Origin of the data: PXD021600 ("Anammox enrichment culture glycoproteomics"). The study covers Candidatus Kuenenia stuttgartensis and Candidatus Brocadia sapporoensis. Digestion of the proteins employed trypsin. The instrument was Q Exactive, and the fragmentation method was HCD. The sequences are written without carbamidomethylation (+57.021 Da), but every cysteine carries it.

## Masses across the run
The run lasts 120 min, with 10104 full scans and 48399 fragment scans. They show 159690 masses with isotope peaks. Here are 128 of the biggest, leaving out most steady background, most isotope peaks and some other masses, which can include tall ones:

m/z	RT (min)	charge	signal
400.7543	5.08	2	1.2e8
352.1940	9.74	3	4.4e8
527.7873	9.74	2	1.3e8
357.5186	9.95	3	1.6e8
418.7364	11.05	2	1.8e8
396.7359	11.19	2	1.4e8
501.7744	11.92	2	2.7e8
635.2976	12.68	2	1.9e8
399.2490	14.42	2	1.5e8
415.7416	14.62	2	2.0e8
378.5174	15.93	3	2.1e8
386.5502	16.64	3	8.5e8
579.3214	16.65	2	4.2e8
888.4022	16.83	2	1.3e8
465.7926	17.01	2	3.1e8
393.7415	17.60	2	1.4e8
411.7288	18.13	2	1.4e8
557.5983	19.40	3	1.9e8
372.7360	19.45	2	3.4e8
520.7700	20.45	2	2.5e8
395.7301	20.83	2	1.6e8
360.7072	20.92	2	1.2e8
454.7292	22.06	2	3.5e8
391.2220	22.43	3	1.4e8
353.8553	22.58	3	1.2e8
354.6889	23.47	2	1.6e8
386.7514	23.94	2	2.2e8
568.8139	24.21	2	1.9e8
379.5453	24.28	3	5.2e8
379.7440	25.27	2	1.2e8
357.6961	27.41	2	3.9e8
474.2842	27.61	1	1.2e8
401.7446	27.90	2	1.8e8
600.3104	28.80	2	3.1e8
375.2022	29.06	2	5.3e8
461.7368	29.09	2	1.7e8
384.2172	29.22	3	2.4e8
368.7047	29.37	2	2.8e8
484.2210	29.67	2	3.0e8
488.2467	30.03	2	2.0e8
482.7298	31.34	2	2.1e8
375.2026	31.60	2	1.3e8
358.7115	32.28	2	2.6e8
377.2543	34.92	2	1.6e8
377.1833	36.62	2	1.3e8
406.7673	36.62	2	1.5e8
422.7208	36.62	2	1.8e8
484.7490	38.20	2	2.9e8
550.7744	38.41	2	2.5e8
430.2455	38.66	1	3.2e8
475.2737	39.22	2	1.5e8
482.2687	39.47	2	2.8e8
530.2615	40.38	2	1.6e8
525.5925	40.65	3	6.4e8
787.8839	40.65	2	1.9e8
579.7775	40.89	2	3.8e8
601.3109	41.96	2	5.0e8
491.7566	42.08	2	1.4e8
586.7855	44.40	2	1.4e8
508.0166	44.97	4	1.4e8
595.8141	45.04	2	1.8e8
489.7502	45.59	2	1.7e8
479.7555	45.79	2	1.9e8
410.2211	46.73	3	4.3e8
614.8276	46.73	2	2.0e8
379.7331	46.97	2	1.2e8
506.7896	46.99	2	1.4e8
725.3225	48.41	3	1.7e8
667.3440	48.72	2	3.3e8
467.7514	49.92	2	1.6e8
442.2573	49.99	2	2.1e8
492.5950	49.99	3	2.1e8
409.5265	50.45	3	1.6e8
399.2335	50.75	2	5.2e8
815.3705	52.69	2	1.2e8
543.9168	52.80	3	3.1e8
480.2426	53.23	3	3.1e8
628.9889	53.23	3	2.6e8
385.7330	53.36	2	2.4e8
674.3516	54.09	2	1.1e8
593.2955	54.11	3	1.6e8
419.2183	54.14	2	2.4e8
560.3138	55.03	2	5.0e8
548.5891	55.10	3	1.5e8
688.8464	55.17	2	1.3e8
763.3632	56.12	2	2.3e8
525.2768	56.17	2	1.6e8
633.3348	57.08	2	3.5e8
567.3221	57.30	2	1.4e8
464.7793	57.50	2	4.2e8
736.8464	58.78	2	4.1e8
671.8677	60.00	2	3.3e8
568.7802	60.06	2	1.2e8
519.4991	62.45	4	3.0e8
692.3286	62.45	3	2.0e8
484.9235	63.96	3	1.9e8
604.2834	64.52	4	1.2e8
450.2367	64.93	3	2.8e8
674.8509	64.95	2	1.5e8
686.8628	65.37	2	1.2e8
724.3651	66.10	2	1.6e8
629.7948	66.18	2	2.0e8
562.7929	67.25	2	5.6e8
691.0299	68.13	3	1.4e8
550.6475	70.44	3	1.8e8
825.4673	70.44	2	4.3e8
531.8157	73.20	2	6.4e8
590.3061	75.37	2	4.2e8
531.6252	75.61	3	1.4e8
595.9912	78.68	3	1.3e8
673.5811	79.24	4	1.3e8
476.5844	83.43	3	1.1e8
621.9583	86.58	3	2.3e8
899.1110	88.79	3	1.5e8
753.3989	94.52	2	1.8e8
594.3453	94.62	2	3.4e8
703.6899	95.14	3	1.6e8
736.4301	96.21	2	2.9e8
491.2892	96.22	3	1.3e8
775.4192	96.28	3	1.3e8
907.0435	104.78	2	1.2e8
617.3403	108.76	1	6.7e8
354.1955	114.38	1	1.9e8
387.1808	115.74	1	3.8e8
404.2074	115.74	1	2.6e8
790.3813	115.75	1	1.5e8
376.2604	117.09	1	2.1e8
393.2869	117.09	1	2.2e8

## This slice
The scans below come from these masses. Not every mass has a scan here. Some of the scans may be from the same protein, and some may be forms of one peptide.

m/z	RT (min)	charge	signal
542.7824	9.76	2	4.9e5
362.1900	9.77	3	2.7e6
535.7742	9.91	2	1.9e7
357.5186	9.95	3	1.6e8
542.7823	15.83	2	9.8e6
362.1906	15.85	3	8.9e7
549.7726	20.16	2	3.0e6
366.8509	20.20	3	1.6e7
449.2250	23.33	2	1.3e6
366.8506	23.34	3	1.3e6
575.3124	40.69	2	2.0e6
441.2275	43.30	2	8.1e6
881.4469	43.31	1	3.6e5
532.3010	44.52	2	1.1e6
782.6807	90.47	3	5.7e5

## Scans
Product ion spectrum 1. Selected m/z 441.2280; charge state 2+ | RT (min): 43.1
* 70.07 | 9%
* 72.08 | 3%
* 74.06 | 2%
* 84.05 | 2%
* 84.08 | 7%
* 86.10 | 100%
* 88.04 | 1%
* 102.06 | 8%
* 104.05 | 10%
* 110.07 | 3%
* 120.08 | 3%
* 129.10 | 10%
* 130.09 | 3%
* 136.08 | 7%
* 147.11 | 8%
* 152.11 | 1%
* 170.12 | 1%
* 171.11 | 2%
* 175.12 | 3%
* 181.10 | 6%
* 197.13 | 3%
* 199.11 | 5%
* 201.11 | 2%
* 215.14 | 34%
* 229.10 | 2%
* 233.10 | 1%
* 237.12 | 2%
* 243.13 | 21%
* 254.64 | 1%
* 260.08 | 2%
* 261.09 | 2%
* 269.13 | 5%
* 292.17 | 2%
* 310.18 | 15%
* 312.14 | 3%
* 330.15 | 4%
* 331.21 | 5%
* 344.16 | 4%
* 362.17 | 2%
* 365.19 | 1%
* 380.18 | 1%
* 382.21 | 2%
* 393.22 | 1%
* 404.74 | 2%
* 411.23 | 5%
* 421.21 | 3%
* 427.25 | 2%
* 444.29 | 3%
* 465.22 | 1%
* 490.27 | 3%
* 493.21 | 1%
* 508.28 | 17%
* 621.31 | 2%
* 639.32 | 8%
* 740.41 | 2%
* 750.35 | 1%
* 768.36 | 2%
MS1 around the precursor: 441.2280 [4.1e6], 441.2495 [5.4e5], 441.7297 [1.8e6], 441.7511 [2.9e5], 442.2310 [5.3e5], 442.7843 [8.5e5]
Possible sequences: {"LEMPTYK": "99%"}
Annotation:
m/z 70.07: imm P
m/z 74.06: imm T
m/z 84.05: imm E-H2O
m/z 84.08: imm K-NH3
m/z 86.10: imm L/I
m/z 102.06: imm E
m/z 104.05: imm M
m/z 129.10: y1-H2O+
m/z 130.09: y1-NH3+
m/z 136.08: imm Y
m/z 147.11: y1+
m/z 171.11: PT-CO internal
m/z 181.10: PT-H2O internal
m/z 199.11: PT internal
m/z 201.11: MP-CO internal
m/z 215.14: a2+
m/z 229.10: MP internal
m/z 233.10: EM-CO internal
m/z 243.13: b2+
m/z 254.64: y4++
m/z 261.09: EM internal
m/z 292.17: y2-H2O+
m/z 310.18: y2+
m/z 312.14: MPT-H2O internal
m/z 330.15: MPT internal
m/z 344.16: PTY-H2O internal
m/z 362.17: PTY internal
m/z 411.23: y3+
m/z 490.27: y4-H2O+
m/z 493.21: MPTY internal
m/z 508.28: y4+
m/z 621.31: y5-H2O+
m/z 639.32: y5+
m/z 750.35: y6-H2O+
m/z 768.36: y6+

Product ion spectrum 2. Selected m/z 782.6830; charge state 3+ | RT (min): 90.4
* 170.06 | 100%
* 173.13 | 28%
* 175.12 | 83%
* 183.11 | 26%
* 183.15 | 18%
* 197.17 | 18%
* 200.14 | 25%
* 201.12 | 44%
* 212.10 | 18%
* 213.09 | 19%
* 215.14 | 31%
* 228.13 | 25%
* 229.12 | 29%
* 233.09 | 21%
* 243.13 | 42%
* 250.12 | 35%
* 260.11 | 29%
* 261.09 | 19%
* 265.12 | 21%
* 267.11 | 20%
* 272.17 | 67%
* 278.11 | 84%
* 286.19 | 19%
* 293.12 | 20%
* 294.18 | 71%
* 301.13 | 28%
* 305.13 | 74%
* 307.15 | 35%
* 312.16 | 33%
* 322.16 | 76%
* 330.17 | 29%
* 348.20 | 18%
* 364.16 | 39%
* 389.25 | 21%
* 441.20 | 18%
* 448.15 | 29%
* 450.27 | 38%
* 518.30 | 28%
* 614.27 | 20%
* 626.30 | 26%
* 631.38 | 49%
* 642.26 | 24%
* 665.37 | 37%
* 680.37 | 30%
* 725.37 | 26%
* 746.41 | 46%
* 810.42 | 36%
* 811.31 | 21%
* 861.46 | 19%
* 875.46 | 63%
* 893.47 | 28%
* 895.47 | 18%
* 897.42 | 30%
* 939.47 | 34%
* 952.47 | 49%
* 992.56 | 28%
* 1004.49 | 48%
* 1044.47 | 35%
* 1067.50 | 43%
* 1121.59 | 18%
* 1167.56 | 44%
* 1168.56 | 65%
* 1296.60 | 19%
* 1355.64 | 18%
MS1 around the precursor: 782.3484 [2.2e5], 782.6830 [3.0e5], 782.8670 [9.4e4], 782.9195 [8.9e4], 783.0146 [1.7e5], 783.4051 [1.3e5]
Possible sequences: {"WYDPEHYWTN[Deamidated]GSQTEGVFK isolated at M+1": "85%"}
Annotation:
m/z 294.18: y2+
m/z 322.16: a2+
m/z 450.27: y4+
m/z 680.37: y6+
m/z 952.47: y9+
m/z 1067.50: y10+
m/z 1168.56: y11+

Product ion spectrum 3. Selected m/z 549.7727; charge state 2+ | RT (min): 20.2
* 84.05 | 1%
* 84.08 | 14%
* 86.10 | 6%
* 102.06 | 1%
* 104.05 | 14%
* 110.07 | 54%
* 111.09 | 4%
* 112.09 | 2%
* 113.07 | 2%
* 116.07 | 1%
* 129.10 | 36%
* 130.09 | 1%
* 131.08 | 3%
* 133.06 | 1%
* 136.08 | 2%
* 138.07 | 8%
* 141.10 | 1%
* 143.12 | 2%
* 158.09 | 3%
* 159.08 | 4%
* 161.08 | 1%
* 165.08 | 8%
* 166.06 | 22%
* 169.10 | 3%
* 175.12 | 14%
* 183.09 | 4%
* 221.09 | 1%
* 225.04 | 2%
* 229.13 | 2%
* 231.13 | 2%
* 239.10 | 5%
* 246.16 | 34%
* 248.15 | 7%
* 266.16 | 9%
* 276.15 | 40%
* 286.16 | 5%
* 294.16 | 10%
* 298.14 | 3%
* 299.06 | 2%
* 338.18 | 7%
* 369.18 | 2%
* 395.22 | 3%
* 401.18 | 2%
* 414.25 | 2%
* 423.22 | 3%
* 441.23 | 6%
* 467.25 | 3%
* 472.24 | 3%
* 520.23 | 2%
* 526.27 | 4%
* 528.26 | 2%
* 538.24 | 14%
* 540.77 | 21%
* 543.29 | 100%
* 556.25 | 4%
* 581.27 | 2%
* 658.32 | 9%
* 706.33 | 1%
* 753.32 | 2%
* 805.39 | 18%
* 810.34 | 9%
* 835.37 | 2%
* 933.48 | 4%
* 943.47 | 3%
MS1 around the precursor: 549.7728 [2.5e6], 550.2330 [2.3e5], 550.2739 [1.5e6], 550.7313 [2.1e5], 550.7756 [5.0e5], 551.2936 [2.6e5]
Possible sequences: {"[Formyl]-HKFDPAEAR": "90%"}
Annotation:
m/z 84.05: imm E-H2O
m/z 84.08: imm K-NH3
m/z 102.06: imm E
m/z 110.07: imm H
m/z 112.09: imm R-NH3
m/z 138.07: a1+
m/z 141.10: PA-CO internal
m/z 158.09: y1-NH3+
m/z 166.06: b1+
m/z 169.10: PA internal
m/z 175.12: y1+
m/z 229.13: y2-NH3+
m/z 246.16: y2+
m/z 266.16: a2+
m/z 276.15: b2-H2O+
m/z 294.16: b2+
m/z 298.14: PAE internal
m/z 369.18: PAEA internal
m/z 423.22: b3-H2O+
m/z 441.23: b3+
m/z 467.25: y8++
m/z 526.27: y5-NH3+
m/z 528.26: a4+
m/z 538.24: b4-H2O+
m/z 540.77: precursor-H2O++
m/z 543.29: y5+
m/z 556.25: b4+
m/z 658.32: y6+
m/z 706.33: b6-H2O+
m/z 805.39: y7+
m/z 835.37: b7-H2O+
m/z 933.48: y8+

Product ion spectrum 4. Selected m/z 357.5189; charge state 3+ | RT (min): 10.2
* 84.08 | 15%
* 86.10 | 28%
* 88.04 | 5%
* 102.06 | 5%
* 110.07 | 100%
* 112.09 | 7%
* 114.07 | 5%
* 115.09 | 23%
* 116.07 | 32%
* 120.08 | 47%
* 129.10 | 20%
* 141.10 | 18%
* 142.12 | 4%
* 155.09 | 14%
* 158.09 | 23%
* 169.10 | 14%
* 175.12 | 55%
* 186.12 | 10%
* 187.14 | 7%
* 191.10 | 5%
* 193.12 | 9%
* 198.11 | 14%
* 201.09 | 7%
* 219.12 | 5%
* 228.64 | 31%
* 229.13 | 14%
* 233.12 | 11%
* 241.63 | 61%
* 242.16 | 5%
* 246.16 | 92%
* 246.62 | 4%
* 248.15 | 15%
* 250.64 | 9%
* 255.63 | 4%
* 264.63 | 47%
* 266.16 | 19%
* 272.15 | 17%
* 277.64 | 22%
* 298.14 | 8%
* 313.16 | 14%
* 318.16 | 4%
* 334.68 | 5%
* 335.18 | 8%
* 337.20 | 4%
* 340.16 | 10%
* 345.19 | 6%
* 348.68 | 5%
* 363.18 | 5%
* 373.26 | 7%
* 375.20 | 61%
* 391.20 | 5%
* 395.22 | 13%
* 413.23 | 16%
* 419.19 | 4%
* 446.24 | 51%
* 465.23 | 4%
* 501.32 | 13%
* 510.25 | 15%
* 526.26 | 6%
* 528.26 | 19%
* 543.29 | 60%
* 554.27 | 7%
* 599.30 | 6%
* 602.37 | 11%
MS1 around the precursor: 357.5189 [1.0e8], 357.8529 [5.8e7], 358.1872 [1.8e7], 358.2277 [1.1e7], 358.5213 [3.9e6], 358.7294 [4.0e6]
Against scan 3, this peptide measures about 28.00 Da lighter. The peaks in common include that scan's y1+, y2+ and y5+. Moved by the same mass: scan 3's b2+ to 266.16, b3+ to 413.23, b4+ to 528.26.
Possible sequences: {"HKFDPAEAR": "99%"}
Annotation:
m/z 84.08: imm K-NH3
m/z 88.04: imm D
m/z 102.06: imm E
m/z 110.07: imm H
m/z 112.09: imm R-NH3
m/z 120.08: imm F
m/z 141.10: PA-CO internal
m/z 158.09: y1-NH3+
m/z 169.10: PA internal
m/z 175.12: y1+
m/z 198.11: b3-H2O++
m/z 201.09: AE internal
m/z 229.13: y2-NH3+
m/z 246.16: y2+
m/z 248.15: b2-H2O+
m/z 255.63: b4-H2O++
m/z 264.63: b4++
m/z 266.16: b2+
m/z 272.15: y5++
m/z 298.14: PAE internal
m/z 313.16: b5++
m/z 340.16: b6-NH3++
m/z 348.68: b6++
m/z 375.20: y3+
m/z 395.22: b3-H2O+
m/z 413.23: b3+
m/z 446.24: y4+
m/z 510.25: b4-H2O+
m/z 526.26: y5-NH3+
m/z 528.26: b4+
m/z 543.29: y5+

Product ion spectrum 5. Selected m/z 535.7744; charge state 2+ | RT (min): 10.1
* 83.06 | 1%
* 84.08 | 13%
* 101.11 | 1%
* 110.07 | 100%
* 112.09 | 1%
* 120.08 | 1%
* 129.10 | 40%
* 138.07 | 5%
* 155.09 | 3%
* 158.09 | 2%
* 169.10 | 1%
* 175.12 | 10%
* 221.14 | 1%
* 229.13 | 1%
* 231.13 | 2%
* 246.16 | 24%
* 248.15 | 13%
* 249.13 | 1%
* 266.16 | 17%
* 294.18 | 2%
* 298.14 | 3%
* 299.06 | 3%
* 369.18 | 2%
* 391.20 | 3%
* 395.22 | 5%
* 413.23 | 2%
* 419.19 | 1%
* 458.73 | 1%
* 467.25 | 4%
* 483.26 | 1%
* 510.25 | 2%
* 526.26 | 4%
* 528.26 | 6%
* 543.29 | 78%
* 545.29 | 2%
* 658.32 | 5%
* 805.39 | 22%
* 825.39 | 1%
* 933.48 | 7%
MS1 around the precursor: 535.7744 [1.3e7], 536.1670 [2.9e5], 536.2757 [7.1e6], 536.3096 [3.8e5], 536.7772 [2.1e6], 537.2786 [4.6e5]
The same neutral mass as scan 4, in a different charge state and at about the same time. The peaks in common include scan 4's b2+, b3+, b4+, y1+, y2+ and y5+.
Possible sequences: {"HKFDPAEAR": "99%"}
Annotation:
m/z 84.08: imm K-NH3
m/z 101.11: imm K
m/z 110.07: imm H
m/z 112.09: imm R-NH3
m/z 120.08: imm F
m/z 158.09: y1-NH3+
m/z 169.10: PA internal
m/z 175.12: y1+
m/z 229.13: y2-NH3+
m/z 246.16: y2+
m/z 248.15: b2-H2O+
m/z 249.13: b2-NH3+
m/z 266.16: b2+
m/z 298.14: PAE internal
m/z 369.18: PAEA internal
m/z 391.20: KFD internal
m/z 395.22: b3-H2O+
m/z 413.23: b3+
m/z 458.73: y8-NH3++
m/z 467.25: y8++
m/z 510.25: b4-H2O+
m/z 526.26: y5-NH3+
m/z 528.26: b4+
m/z 543.29: y5+
m/z 658.32: y6+
m/z 805.39: y7+
m/z 825.39: b7+
m/z 933.48: y8+

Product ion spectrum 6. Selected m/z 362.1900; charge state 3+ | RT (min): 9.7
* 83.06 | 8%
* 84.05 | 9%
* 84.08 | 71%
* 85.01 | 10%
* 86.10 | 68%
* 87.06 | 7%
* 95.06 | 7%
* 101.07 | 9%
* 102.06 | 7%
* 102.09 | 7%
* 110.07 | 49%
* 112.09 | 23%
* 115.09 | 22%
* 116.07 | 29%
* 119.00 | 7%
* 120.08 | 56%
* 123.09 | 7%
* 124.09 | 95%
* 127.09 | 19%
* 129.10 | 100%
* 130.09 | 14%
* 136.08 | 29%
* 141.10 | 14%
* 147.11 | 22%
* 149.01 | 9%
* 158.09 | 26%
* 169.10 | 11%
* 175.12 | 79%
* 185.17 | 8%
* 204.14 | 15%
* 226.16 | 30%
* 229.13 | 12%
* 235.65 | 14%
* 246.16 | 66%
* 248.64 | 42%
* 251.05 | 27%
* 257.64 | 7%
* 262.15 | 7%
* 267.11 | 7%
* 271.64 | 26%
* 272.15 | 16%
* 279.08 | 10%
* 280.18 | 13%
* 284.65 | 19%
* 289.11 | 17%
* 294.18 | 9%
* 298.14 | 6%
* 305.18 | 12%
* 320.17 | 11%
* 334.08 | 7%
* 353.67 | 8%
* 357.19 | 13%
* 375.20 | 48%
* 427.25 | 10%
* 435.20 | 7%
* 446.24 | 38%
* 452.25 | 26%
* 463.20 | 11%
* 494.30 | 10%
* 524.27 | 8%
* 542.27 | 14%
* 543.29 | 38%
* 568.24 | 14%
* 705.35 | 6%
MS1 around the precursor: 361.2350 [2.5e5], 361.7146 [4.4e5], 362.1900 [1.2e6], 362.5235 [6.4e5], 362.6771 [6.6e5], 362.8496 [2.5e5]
Compared with scan 4, this peptide measures about 14.01 Da heavier. Recurring here: that scan's y1+, y2+, y3+, y4+, y5+ and y5++. Moved by the same mass, divided by the ion's charge: that scan's b2+ to 280.18, b3+ to 427.25, b4+ to 542.27, b4++ to 271.64, b5++ to 320.17.
Possible sequences: {"HK[Methyl]FDPAEAR": "90%"}
Annotation:
m/z 84.05: imm E-H2O
m/z 102.06: imm E
m/z 110.07: imm H
m/z 112.09: imm R-NH3
m/z 120.08: imm F
m/z 158.09: y1-NH3+
m/z 175.12: y1+
m/z 229.13: y2-NH3+
m/z 246.16: y2+
m/z 271.64: b4++
m/z 272.15: y5++
m/z 280.18: b2+
m/z 298.14: PAE internal
m/z 320.17: b5++
m/z 357.19: y3-H2O+
m/z 375.20: y3+
m/z 427.25: b3+
m/z 446.24: y4+
m/z 524.27: b4-H2O+
m/z 542.27: b4+
m/z 543.29: y5+

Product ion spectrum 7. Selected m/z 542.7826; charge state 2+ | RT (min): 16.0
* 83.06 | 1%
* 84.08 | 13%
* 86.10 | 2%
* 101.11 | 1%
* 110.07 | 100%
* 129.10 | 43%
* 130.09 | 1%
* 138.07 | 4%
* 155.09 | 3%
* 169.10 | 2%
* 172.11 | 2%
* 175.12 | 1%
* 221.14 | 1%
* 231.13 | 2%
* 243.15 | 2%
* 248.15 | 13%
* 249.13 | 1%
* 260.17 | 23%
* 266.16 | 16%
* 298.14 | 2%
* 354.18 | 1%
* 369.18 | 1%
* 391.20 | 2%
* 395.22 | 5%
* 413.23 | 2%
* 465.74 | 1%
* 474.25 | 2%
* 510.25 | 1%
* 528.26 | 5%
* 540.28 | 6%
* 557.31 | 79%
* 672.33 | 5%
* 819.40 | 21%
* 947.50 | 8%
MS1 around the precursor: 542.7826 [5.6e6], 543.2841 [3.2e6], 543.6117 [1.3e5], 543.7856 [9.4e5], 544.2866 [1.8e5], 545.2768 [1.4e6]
Relative to scan 4, the neutral mass is about 14.02 Da heavier. Shared peaks include that scan's b2+, b3+ and b4+. Moved by the same mass: that scan's y2+ to 260.17, y5+ to 557.31.
Possible sequences: {"HKFDPAEAR[Methyl]": "80%"}
Annotation:
m/z 84.08: imm K-NH3
m/z 101.11: imm K
m/z 110.07: imm H
m/z 169.10: PA internal
m/z 172.11: y1-NH3+
m/z 243.15: y2-NH3+
m/z 248.15: b2-H2O+
m/z 249.13: b2-NH3+
m/z 260.17: y2+
m/z 266.16: b2+
m/z 298.14: PAE internal
m/z 369.18: PAEA internal
m/z 391.20: KFD internal
m/z 395.22: b3-H2O+
m/z 413.23: b3+
m/z 465.74: y8-NH3++
m/z 474.25: y8++
m/z 510.25: b4-H2O+
m/z 528.26: b4+
m/z 540.28: y5-NH3+
m/z 557.31: y5+
m/z 672.33: y6+
m/z 819.40: y7+
m/z 947.50: y8+

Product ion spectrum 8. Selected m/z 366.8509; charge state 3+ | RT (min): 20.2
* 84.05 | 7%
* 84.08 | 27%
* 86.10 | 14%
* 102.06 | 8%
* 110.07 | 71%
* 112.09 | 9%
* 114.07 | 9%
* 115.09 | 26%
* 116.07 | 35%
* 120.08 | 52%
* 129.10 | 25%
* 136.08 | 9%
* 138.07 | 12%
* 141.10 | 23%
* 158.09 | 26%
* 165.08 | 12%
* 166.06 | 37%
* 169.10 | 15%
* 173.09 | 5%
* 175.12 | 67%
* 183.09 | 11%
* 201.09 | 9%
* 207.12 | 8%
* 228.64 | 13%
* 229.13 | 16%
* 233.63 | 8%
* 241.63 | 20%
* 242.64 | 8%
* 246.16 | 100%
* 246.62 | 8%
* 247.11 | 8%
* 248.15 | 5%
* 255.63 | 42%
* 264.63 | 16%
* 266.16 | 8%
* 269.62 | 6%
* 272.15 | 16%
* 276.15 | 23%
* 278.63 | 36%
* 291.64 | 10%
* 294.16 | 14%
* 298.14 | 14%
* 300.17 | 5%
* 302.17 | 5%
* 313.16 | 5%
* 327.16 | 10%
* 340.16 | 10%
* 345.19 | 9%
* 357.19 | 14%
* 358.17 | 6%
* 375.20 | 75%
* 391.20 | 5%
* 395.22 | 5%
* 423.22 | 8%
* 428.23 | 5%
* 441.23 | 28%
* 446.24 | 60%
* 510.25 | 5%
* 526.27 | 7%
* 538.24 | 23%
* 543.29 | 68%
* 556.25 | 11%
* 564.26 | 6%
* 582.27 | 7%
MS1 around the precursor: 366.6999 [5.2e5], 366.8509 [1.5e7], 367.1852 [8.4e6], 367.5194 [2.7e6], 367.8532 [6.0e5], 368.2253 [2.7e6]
Same neutral mass as scan 3, in a different charge state and at about the same time. Shared peaks include scan 3's b1+, b2+, b3+, b4+, y1+, y2+ and y5+.
Possible sequences: {"[Formyl]-HKFDPAEAR": "90%"}
Annotation:
m/z 84.05: imm E-H2O
m/z 84.08: imm K-NH3
m/z 102.06: imm E
m/z 110.07: imm H
m/z 112.09: imm R-NH3
m/z 120.08: imm F
m/z 138.07: a1+
m/z 141.10: PA-CO internal
m/z 158.09: y1-NH3+
m/z 166.06: b1+
m/z 169.10: PA internal
m/z 173.09: AE-CO internal
m/z 175.12: y1+
m/z 201.09: AE internal
m/z 229.13: y2-NH3+
m/z 246.16: y2+
m/z 266.16: a2+
m/z 269.62: b4-H2O++
m/z 272.15: y5++
m/z 276.15: b2-H2O+
m/z 278.63: b4++
m/z 294.16: b2+
m/z 298.14: PAE internal
m/z 327.16: b5++
m/z 357.19: y3-H2O+
m/z 358.17: y3-NH3+
m/z 375.20: y3+
m/z 391.20: KFD internal
m/z 423.22: b3-H2O+
m/z 428.23: y4-H2O+
m/z 441.23: b3+
m/z 446.24: y4+
m/z 526.27: y5-NH3+
m/z 538.24: b4-H2O+
m/z 543.29: y5+
m/z 556.25: b4+

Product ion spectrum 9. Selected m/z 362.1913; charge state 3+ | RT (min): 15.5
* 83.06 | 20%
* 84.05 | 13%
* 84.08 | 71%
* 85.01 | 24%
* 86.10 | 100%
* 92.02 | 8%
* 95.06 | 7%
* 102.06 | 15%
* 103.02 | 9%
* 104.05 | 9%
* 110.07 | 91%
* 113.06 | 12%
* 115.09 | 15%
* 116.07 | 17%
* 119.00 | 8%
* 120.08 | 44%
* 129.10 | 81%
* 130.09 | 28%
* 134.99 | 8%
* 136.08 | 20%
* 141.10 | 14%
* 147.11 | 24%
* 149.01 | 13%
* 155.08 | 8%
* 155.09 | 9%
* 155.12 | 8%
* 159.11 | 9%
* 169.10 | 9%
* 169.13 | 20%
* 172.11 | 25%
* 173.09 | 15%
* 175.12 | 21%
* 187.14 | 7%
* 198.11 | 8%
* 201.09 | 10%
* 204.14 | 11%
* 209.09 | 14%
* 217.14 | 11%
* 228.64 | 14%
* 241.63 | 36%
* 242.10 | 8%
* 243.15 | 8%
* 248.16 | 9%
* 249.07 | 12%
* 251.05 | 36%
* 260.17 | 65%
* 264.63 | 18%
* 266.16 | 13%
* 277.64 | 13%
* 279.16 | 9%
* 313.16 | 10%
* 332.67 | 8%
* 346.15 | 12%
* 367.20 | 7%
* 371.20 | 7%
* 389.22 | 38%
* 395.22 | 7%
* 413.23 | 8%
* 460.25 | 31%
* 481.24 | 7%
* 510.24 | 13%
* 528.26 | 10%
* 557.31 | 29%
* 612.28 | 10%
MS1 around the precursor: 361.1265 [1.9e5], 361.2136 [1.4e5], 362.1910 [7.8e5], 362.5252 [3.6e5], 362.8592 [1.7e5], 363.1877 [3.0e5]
Compared with scan 4, the neutral mass is about 14.02 Da heavier. The peaks in common include that scan's b2+, b3+, b4+, b4++ and b5++. Moved by the same mass, divided by the ion's charge: that scan's y2+ to 260.17, y3+ to 389.22, y4+ to 460.25, y5+ to 557.31, y5++ to 279.16.
Possible sequences: {"HKFDPAEAR[Methyl]": "75%", "HKFDPAE[Methyl]AR": "5%"}
Too few site-determining ions to place the modification firmly.
Annotation (top candidate):
m/z 84.05: imm E-H2O
m/z 84.08: imm K-NH3
m/z 102.06: imm E
m/z 110.07: imm H
m/z 120.08: imm F
m/z 172.11: y1-NH3+
m/z 198.11: b3-H2O++
m/z 243.15: y2-NH3+
m/z 260.17: y2+
m/z 264.63: b4++
m/z 266.16: b2+
m/z 279.16: y5++
m/z 313.16: b5++
m/z 371.20: y3-H2O+
m/z 389.22: y3+
m/z 395.22: b3-H2O+
m/z 413.23: b3+
m/z 460.25: y4+
m/z 528.26: b4+
m/z 557.31: y5+

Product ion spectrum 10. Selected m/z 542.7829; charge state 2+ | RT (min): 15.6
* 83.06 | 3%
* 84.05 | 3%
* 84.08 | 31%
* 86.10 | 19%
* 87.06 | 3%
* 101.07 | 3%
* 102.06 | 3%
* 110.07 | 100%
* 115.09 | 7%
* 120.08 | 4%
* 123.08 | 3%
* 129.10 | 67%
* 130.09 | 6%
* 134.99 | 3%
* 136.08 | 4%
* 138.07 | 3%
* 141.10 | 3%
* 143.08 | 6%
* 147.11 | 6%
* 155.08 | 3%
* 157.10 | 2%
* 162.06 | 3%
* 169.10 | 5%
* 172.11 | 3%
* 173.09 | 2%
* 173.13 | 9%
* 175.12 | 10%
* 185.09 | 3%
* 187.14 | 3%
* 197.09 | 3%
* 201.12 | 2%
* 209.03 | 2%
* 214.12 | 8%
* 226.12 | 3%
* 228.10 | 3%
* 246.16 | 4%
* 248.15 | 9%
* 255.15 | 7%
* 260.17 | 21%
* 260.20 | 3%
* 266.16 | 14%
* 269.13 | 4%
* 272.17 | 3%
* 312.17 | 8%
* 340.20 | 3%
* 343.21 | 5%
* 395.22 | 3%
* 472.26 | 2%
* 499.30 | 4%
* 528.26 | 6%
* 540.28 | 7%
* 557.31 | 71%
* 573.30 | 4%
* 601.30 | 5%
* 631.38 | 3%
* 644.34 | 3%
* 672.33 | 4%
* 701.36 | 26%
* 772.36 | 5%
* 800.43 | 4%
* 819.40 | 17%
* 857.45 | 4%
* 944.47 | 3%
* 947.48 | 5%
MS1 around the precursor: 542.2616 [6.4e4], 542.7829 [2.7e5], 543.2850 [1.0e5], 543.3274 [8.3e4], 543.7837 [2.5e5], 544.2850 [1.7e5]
Compared with scan 4, the neutral mass is about 14.02 Da heavier. Shared peaks include that scan's b2+, b4+, y1+ and y2+. Shifted by that mass: that scan's y5+ to 557.31.
Possible sequences: {"HKFDPAE[Methyl]AR": "75%", "HKFDPAEAR[Methyl]": "5%"}
Too few site-determining ions to place the modification firmly.
Annotation (top candidate):
m/z 84.08: imm K-NH3
m/z 110.07: imm H
m/z 120.08: imm F
m/z 141.10: PA-CO internal
m/z 169.10: PA internal
m/z 175.12: y1+
m/z 246.16: y2+
m/z 248.15: b2-H2O+
m/z 266.16: b2+
m/z 395.22: b3-H2O+
m/z 528.26: b4+
m/z 540.28: y5-NH3+
m/z 557.31: y5+
m/z 672.33: y6+
m/z 819.40: y7+

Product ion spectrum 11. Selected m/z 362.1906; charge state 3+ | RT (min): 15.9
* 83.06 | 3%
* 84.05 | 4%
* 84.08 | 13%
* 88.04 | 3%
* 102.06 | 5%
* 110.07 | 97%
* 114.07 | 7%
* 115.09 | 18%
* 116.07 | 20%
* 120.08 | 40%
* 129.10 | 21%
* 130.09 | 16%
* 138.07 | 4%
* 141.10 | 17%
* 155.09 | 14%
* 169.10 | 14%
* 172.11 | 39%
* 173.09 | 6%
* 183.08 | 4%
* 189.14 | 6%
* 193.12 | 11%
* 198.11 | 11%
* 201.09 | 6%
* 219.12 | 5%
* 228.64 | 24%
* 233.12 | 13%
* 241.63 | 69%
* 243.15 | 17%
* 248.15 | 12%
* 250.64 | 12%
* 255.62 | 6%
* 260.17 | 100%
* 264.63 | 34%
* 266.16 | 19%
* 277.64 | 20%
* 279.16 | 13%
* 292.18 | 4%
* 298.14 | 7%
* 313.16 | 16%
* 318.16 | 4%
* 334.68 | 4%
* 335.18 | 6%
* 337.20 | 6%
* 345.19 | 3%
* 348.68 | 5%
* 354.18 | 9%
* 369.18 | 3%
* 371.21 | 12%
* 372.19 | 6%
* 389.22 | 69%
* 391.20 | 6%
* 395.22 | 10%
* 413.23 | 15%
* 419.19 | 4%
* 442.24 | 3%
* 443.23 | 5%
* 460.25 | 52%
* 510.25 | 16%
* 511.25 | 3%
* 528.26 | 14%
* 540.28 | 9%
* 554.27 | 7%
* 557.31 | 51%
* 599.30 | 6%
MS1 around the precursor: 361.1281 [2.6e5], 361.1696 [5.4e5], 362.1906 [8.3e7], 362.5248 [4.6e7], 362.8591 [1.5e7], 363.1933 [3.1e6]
Relative to scan 4, the neutral mass is about 14.02 Da heavier. Shared peaks include that scan's b2+, b3+, b4+, b4++, b5++ and b6++. Moved by the same mass: scan 4's y1+ to 189.14, y2+ to 260.17, y3+ to 389.22, y4+ to 460.25, y5+ to 557.31.
Possible sequences: {"HKFDPAEAR[Methyl]": "90%"}
Annotation:
m/z 84.05: imm E-H2O
m/z 84.08: imm K-NH3
m/z 88.04: imm D
m/z 102.06: imm E
m/z 110.07: imm H
m/z 120.08: imm F
m/z 141.10: PA-CO internal
m/z 169.10: PA internal
m/z 172.11: y1-NH3+
m/z 173.09: AE-CO internal
m/z 183.08: AE-H2O internal
m/z 189.14: y1+
m/z 198.11: b3-H2O++
m/z 201.09: AE internal
m/z 243.15: y2-NH3+
m/z 248.15: b2-H2O+
m/z 255.62: b4-H2O++
m/z 260.17: y2+
m/z 264.63: b4++
m/z 266.16: b2+
m/z 279.16: y5++
m/z 298.14: PAE internal
m/z 313.16: b5++
m/z 348.68: b6++
m/z 369.18: PAEA internal
m/z 371.21: y3-H2O+
m/z 372.19: y3-NH3+
m/z 389.22: y3+
m/z 391.20: KFD internal
m/z 395.22: b3-H2O+
m/z 413.23: b3+
m/z 442.24: y4-H2O+
m/z 443.23: y4-NH3+
m/z 460.25: y4+
m/z 510.25: b4-H2O+
m/z 528.26: b4+
m/z 540.28: y5-NH3+
m/z 557.31: y5+

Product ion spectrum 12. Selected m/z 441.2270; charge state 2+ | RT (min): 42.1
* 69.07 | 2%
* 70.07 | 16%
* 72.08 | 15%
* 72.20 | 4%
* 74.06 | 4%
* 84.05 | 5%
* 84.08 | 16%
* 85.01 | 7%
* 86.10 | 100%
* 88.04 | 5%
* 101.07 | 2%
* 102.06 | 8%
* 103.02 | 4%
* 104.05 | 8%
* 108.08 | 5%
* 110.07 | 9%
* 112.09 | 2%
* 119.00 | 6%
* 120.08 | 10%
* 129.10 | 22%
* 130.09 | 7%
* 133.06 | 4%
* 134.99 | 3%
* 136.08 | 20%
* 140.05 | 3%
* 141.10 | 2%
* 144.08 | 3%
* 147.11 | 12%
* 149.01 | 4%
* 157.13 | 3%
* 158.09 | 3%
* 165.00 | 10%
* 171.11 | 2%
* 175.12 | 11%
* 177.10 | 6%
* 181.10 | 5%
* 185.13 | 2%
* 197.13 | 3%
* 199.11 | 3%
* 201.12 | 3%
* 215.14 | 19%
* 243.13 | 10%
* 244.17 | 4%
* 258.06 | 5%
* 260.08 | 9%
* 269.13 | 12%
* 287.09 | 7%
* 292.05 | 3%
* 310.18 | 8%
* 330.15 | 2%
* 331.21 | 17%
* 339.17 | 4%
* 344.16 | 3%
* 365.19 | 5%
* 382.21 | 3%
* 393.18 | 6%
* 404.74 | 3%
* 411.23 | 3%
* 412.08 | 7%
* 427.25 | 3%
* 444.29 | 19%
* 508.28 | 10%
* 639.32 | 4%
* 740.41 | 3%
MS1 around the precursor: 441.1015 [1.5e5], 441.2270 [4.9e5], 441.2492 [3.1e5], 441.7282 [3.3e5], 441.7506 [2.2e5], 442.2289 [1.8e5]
Same precursor as scan 1. Shared peaks include that scan's b2+, y1+, y2+, y3+, y4+ and y5+.
Possible sequences: {"LEMPTYK": "99%"}
Annotation:
m/z 70.07: imm P
m/z 74.06: imm T
m/z 84.05: imm E-H2O
m/z 84.08: imm K-NH3
m/z 86.10: imm L/I
m/z 102.06: imm E
m/z 104.05: imm M
m/z 129.10: y1-H2O+
m/z 130.09: y1-NH3+
m/z 136.08: imm Y
m/z 147.11: y1+
m/z 171.11: PT-CO internal
m/z 181.10: PT-H2O internal
m/z 199.11: PT internal
m/z 215.14: a2+
m/z 243.13: b2+
m/z 310.18: y2+
m/z 330.15: MPT internal
m/z 411.23: y3+
m/z 508.28: y4+
m/z 639.32: y5+

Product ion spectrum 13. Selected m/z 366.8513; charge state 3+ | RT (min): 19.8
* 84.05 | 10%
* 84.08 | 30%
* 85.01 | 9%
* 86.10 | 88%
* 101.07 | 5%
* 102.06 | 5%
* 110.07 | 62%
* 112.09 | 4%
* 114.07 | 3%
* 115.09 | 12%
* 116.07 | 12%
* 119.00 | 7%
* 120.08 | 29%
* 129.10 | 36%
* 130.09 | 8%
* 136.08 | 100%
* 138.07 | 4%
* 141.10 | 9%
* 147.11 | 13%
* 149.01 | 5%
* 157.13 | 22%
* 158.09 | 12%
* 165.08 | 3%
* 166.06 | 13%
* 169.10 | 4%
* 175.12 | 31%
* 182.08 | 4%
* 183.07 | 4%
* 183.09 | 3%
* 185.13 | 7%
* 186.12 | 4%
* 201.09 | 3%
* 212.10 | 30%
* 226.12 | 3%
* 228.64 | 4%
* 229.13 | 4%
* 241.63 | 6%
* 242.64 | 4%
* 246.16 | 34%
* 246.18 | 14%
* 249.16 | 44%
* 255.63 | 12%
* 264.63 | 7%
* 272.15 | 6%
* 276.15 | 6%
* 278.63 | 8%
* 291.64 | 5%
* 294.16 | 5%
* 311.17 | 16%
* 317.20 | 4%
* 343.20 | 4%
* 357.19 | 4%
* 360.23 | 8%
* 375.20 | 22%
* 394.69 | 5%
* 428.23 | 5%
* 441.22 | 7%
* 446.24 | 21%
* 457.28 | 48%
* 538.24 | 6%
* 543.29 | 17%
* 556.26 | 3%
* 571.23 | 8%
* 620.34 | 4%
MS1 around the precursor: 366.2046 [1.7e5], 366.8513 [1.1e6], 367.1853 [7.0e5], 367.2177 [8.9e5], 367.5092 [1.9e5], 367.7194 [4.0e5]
The same precursor as scan 8 and at about the same time. Recurring here: scan 8's b4+, b4++, y1+, y2+, y3+, y4+, y5+ and y5++.
Possible sequences: {"[Formyl]-HKFDPAEAR": "85%"}
Annotation:
m/z 84.05: imm E-H2O
m/z 84.08: imm K-NH3
m/z 102.06: imm E
m/z 110.07: imm H
m/z 112.09: imm R-NH3
m/z 120.08: imm F
m/z 138.07: a1+
m/z 158.09: y1-NH3+
m/z 166.06: b1+
m/z 175.12: y1+
m/z 246.16: y2+
m/z 272.15: y5++
m/z 276.15: b2-H2O+
m/z 278.63: b4++
m/z 294.16: b2+
m/z 357.19: y3-H2O+
m/z 375.20: y3+
m/z 428.23: y4-H2O+
m/z 441.22: b3+
m/z 446.24: y4+
m/z 538.24: b4-H2O+
m/z 543.29: y5+
m/z 556.26: b4+

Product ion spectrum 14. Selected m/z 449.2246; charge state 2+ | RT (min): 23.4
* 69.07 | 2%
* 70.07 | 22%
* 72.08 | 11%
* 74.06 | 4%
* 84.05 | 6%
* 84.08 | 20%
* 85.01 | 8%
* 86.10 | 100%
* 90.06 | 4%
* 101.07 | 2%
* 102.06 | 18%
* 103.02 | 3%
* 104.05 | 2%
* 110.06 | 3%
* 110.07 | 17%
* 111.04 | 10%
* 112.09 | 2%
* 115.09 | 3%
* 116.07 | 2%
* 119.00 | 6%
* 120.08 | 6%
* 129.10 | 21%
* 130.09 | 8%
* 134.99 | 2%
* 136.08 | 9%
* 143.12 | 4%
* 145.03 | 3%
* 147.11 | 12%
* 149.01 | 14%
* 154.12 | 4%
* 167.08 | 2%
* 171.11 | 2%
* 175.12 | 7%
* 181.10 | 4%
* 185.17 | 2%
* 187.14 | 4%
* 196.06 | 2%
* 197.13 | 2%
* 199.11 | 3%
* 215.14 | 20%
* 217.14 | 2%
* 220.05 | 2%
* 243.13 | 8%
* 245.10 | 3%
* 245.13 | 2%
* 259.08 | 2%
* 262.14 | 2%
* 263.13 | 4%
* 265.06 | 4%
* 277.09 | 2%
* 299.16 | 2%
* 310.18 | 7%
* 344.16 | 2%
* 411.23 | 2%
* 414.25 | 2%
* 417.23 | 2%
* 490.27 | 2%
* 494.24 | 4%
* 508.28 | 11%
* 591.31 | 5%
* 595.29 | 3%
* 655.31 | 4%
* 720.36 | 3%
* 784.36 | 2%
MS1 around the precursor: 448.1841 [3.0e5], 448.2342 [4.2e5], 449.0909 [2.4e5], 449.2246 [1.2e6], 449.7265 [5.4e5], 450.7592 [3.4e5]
Against scan 1, this peptide measures about 15.99 Da heavier. Shared peaks include scan 1's b2+, y1+, y2+, y3+ and y4+. Shifted by that mass: scan 1's y5+ to 655.31, y6+ to 784.36.
Possible sequences: {"LEM[Oxidation]PTYK": "99%"}
Annotation:
m/z 70.07: imm P
m/z 74.06: imm T
m/z 84.05: imm E-H2O
m/z 84.08: imm K-NH3
m/z 86.10: imm L/I
m/z 102.06: imm E
m/z 104.05: imm M
m/z 129.10: y1-H2O+
m/z 130.09: y1-NH3+
m/z 136.08: imm Y
m/z 147.11: y1+
m/z 171.11: PT-CO internal
m/z 181.10: PT-H2O internal
m/z 199.11: PT internal
m/z 215.14: a2+
m/z 243.13: b2+
m/z 245.10: M[Oxidation]P internal
m/z 259.08: EM[Oxidation]-H2O internal
m/z 277.09: EM[Oxidation] internal
m/z 310.18: y2+
m/z 411.23: y3+
m/z 417.23: precursor-CH4SO++
m/z 490.27: y4-H2O+
m/z 508.28: y4+
m/z 591.31: y5-CH4SO+
m/z 655.31: y5+
m/z 720.36: y6-CH4SO+
m/z 784.36: y6+

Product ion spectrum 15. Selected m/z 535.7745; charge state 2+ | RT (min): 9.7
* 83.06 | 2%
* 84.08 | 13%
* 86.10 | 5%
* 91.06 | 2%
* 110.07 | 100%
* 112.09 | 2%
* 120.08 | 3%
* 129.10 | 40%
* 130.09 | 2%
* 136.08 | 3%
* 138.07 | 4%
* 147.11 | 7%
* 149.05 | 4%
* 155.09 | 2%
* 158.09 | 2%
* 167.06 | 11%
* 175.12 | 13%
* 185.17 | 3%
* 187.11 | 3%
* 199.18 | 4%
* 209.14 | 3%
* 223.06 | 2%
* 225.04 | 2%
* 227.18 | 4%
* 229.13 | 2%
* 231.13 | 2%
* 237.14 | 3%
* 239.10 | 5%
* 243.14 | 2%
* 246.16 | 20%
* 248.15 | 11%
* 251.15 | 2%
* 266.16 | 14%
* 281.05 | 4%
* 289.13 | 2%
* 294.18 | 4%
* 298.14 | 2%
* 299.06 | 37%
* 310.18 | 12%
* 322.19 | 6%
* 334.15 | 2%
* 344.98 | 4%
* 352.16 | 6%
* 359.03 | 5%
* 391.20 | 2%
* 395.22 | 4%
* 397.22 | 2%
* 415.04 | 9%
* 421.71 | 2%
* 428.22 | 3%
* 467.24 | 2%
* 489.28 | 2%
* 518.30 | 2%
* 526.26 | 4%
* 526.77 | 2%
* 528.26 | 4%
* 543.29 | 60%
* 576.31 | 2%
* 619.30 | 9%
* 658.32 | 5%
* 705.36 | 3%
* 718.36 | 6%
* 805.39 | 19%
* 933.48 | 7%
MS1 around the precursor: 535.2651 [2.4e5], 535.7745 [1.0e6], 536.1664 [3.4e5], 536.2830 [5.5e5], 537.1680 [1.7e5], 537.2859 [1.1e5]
The same precursor as scan 5 and at about the same time. Shared peaks include that scan's b4+, y1+, y2+, y5+, y6+, y7+, y8+ and y8++.
Possible sequences: {"HKFDPAEAR": "99%"}
Annotation:
m/z 84.08: imm K-NH3
m/z 110.07: imm H
m/z 112.09: imm R-NH3
m/z 120.08: imm F
m/z 158.09: y1-NH3+
m/z 175.12: y1+
m/z 229.13: y2-NH3+
m/z 246.16: y2+
m/z 248.15: b2-H2O+
m/z 266.16: b2+
m/z 298.14: PAE internal
m/z 391.20: KFD internal
m/z 395.22: b3-H2O+
m/z 467.24: y8++
m/z 526.26: y5-NH3+
m/z 526.77: precursor-H2O++
m/z 528.26: b4+
m/z 543.29: y5+
m/z 658.32: y6+
m/z 805.39: y7+
m/z 933.48: y8+

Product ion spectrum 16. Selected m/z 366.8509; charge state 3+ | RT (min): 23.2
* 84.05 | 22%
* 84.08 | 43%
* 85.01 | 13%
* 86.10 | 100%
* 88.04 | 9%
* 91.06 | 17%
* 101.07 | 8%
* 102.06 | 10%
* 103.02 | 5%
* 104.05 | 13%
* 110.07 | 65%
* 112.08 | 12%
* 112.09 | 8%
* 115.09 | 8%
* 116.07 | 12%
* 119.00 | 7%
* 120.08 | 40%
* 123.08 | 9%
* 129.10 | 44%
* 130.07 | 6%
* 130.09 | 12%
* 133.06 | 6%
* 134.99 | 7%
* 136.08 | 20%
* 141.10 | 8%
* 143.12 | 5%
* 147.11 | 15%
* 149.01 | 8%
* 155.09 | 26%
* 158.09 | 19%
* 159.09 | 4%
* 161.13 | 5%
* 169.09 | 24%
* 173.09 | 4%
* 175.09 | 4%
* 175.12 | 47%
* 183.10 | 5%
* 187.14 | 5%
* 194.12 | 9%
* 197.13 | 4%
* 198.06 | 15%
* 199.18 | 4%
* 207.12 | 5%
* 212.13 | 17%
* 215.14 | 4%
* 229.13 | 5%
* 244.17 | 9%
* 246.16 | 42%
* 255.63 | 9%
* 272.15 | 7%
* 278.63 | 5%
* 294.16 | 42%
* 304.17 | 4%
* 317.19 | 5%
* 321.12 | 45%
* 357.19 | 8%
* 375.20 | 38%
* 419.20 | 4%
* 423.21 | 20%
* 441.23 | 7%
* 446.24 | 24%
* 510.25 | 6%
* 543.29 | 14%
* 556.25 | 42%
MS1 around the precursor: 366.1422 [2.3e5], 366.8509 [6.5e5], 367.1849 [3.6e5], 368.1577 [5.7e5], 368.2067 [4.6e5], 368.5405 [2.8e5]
Same precursor as scan 8, but 3 min later. Shared peaks include scan 8's b4+, b4++, y1+, y2+, y3+, y4+, y5+ and y5++.
Possible sequences: {"[Formyl]-HKFDPAEAR": "50%", "HK[Formyl]FDPAEAR": "35%"}
Too few site-determining ions to place the modification firmly.
Annotation (top candidate):
m/z 84.05: imm E-H2O
m/z 84.08: imm K-NH3
m/z 88.04: imm D
m/z 102.06: imm E
m/z 110.07: imm H
m/z 112.09: imm R-NH3
m/z 120.08: imm F
m/z 158.09: y1-NH3+
m/z 175.12: y1+
m/z 229.13: y2-NH3+
m/z 246.16: y2+
m/z 272.15: y5++
m/z 278.63: b4++
m/z 294.16: b2+
m/z 357.19: y3-H2O+
m/z 375.20: y3+
m/z 423.21: b3-H2O+
m/z 441.23: b3+
m/z 446.24: y4+
m/z 543.29: y5+
m/z 556.25: b4+

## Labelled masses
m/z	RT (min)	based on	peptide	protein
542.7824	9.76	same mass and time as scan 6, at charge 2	HK[Methyl]FDPAEAR	hao
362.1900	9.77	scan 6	HK[Methyl]FDPAEAR	hao
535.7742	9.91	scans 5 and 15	HKFDPAEAR	hao
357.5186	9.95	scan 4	HKFDPAEAR	hao
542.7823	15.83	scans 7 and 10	HKFDPAEAR[Methyl] (uncertain)	hao, if the peptide is right
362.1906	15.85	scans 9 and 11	HKFDPAEAR[Methyl]	hao
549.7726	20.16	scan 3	[Formyl]-HKFDPAEAR	hao
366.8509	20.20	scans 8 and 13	[Formyl]-HKFDPAEAR	hao
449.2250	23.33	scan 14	LEM[Oxidation]PTYK	hao
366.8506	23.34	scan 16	[Formyl]-HKFDPAEAR (site uncertain)	hao
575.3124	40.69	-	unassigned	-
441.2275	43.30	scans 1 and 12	LEMPTYK	hao
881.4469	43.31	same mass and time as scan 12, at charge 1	LEMPTYK	hao
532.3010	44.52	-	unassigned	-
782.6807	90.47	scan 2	WYDPEHYWTN[Deamidated]GSQTEGVFK isolated at M+1	hao

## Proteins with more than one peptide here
- Scans 1, 2, 3, 4, 5, 6, 8, 10, 11, 12, 13, 14, 15 and 16: 3 peptides of Hydroxylamine oxidoreductase (hao, Q1PX48, Kuenenia stuttgartiensis). These scans cover residues 94-112, 171-177 and 241-249 of its 536 residues. Scans 7 and 9 may belong here too.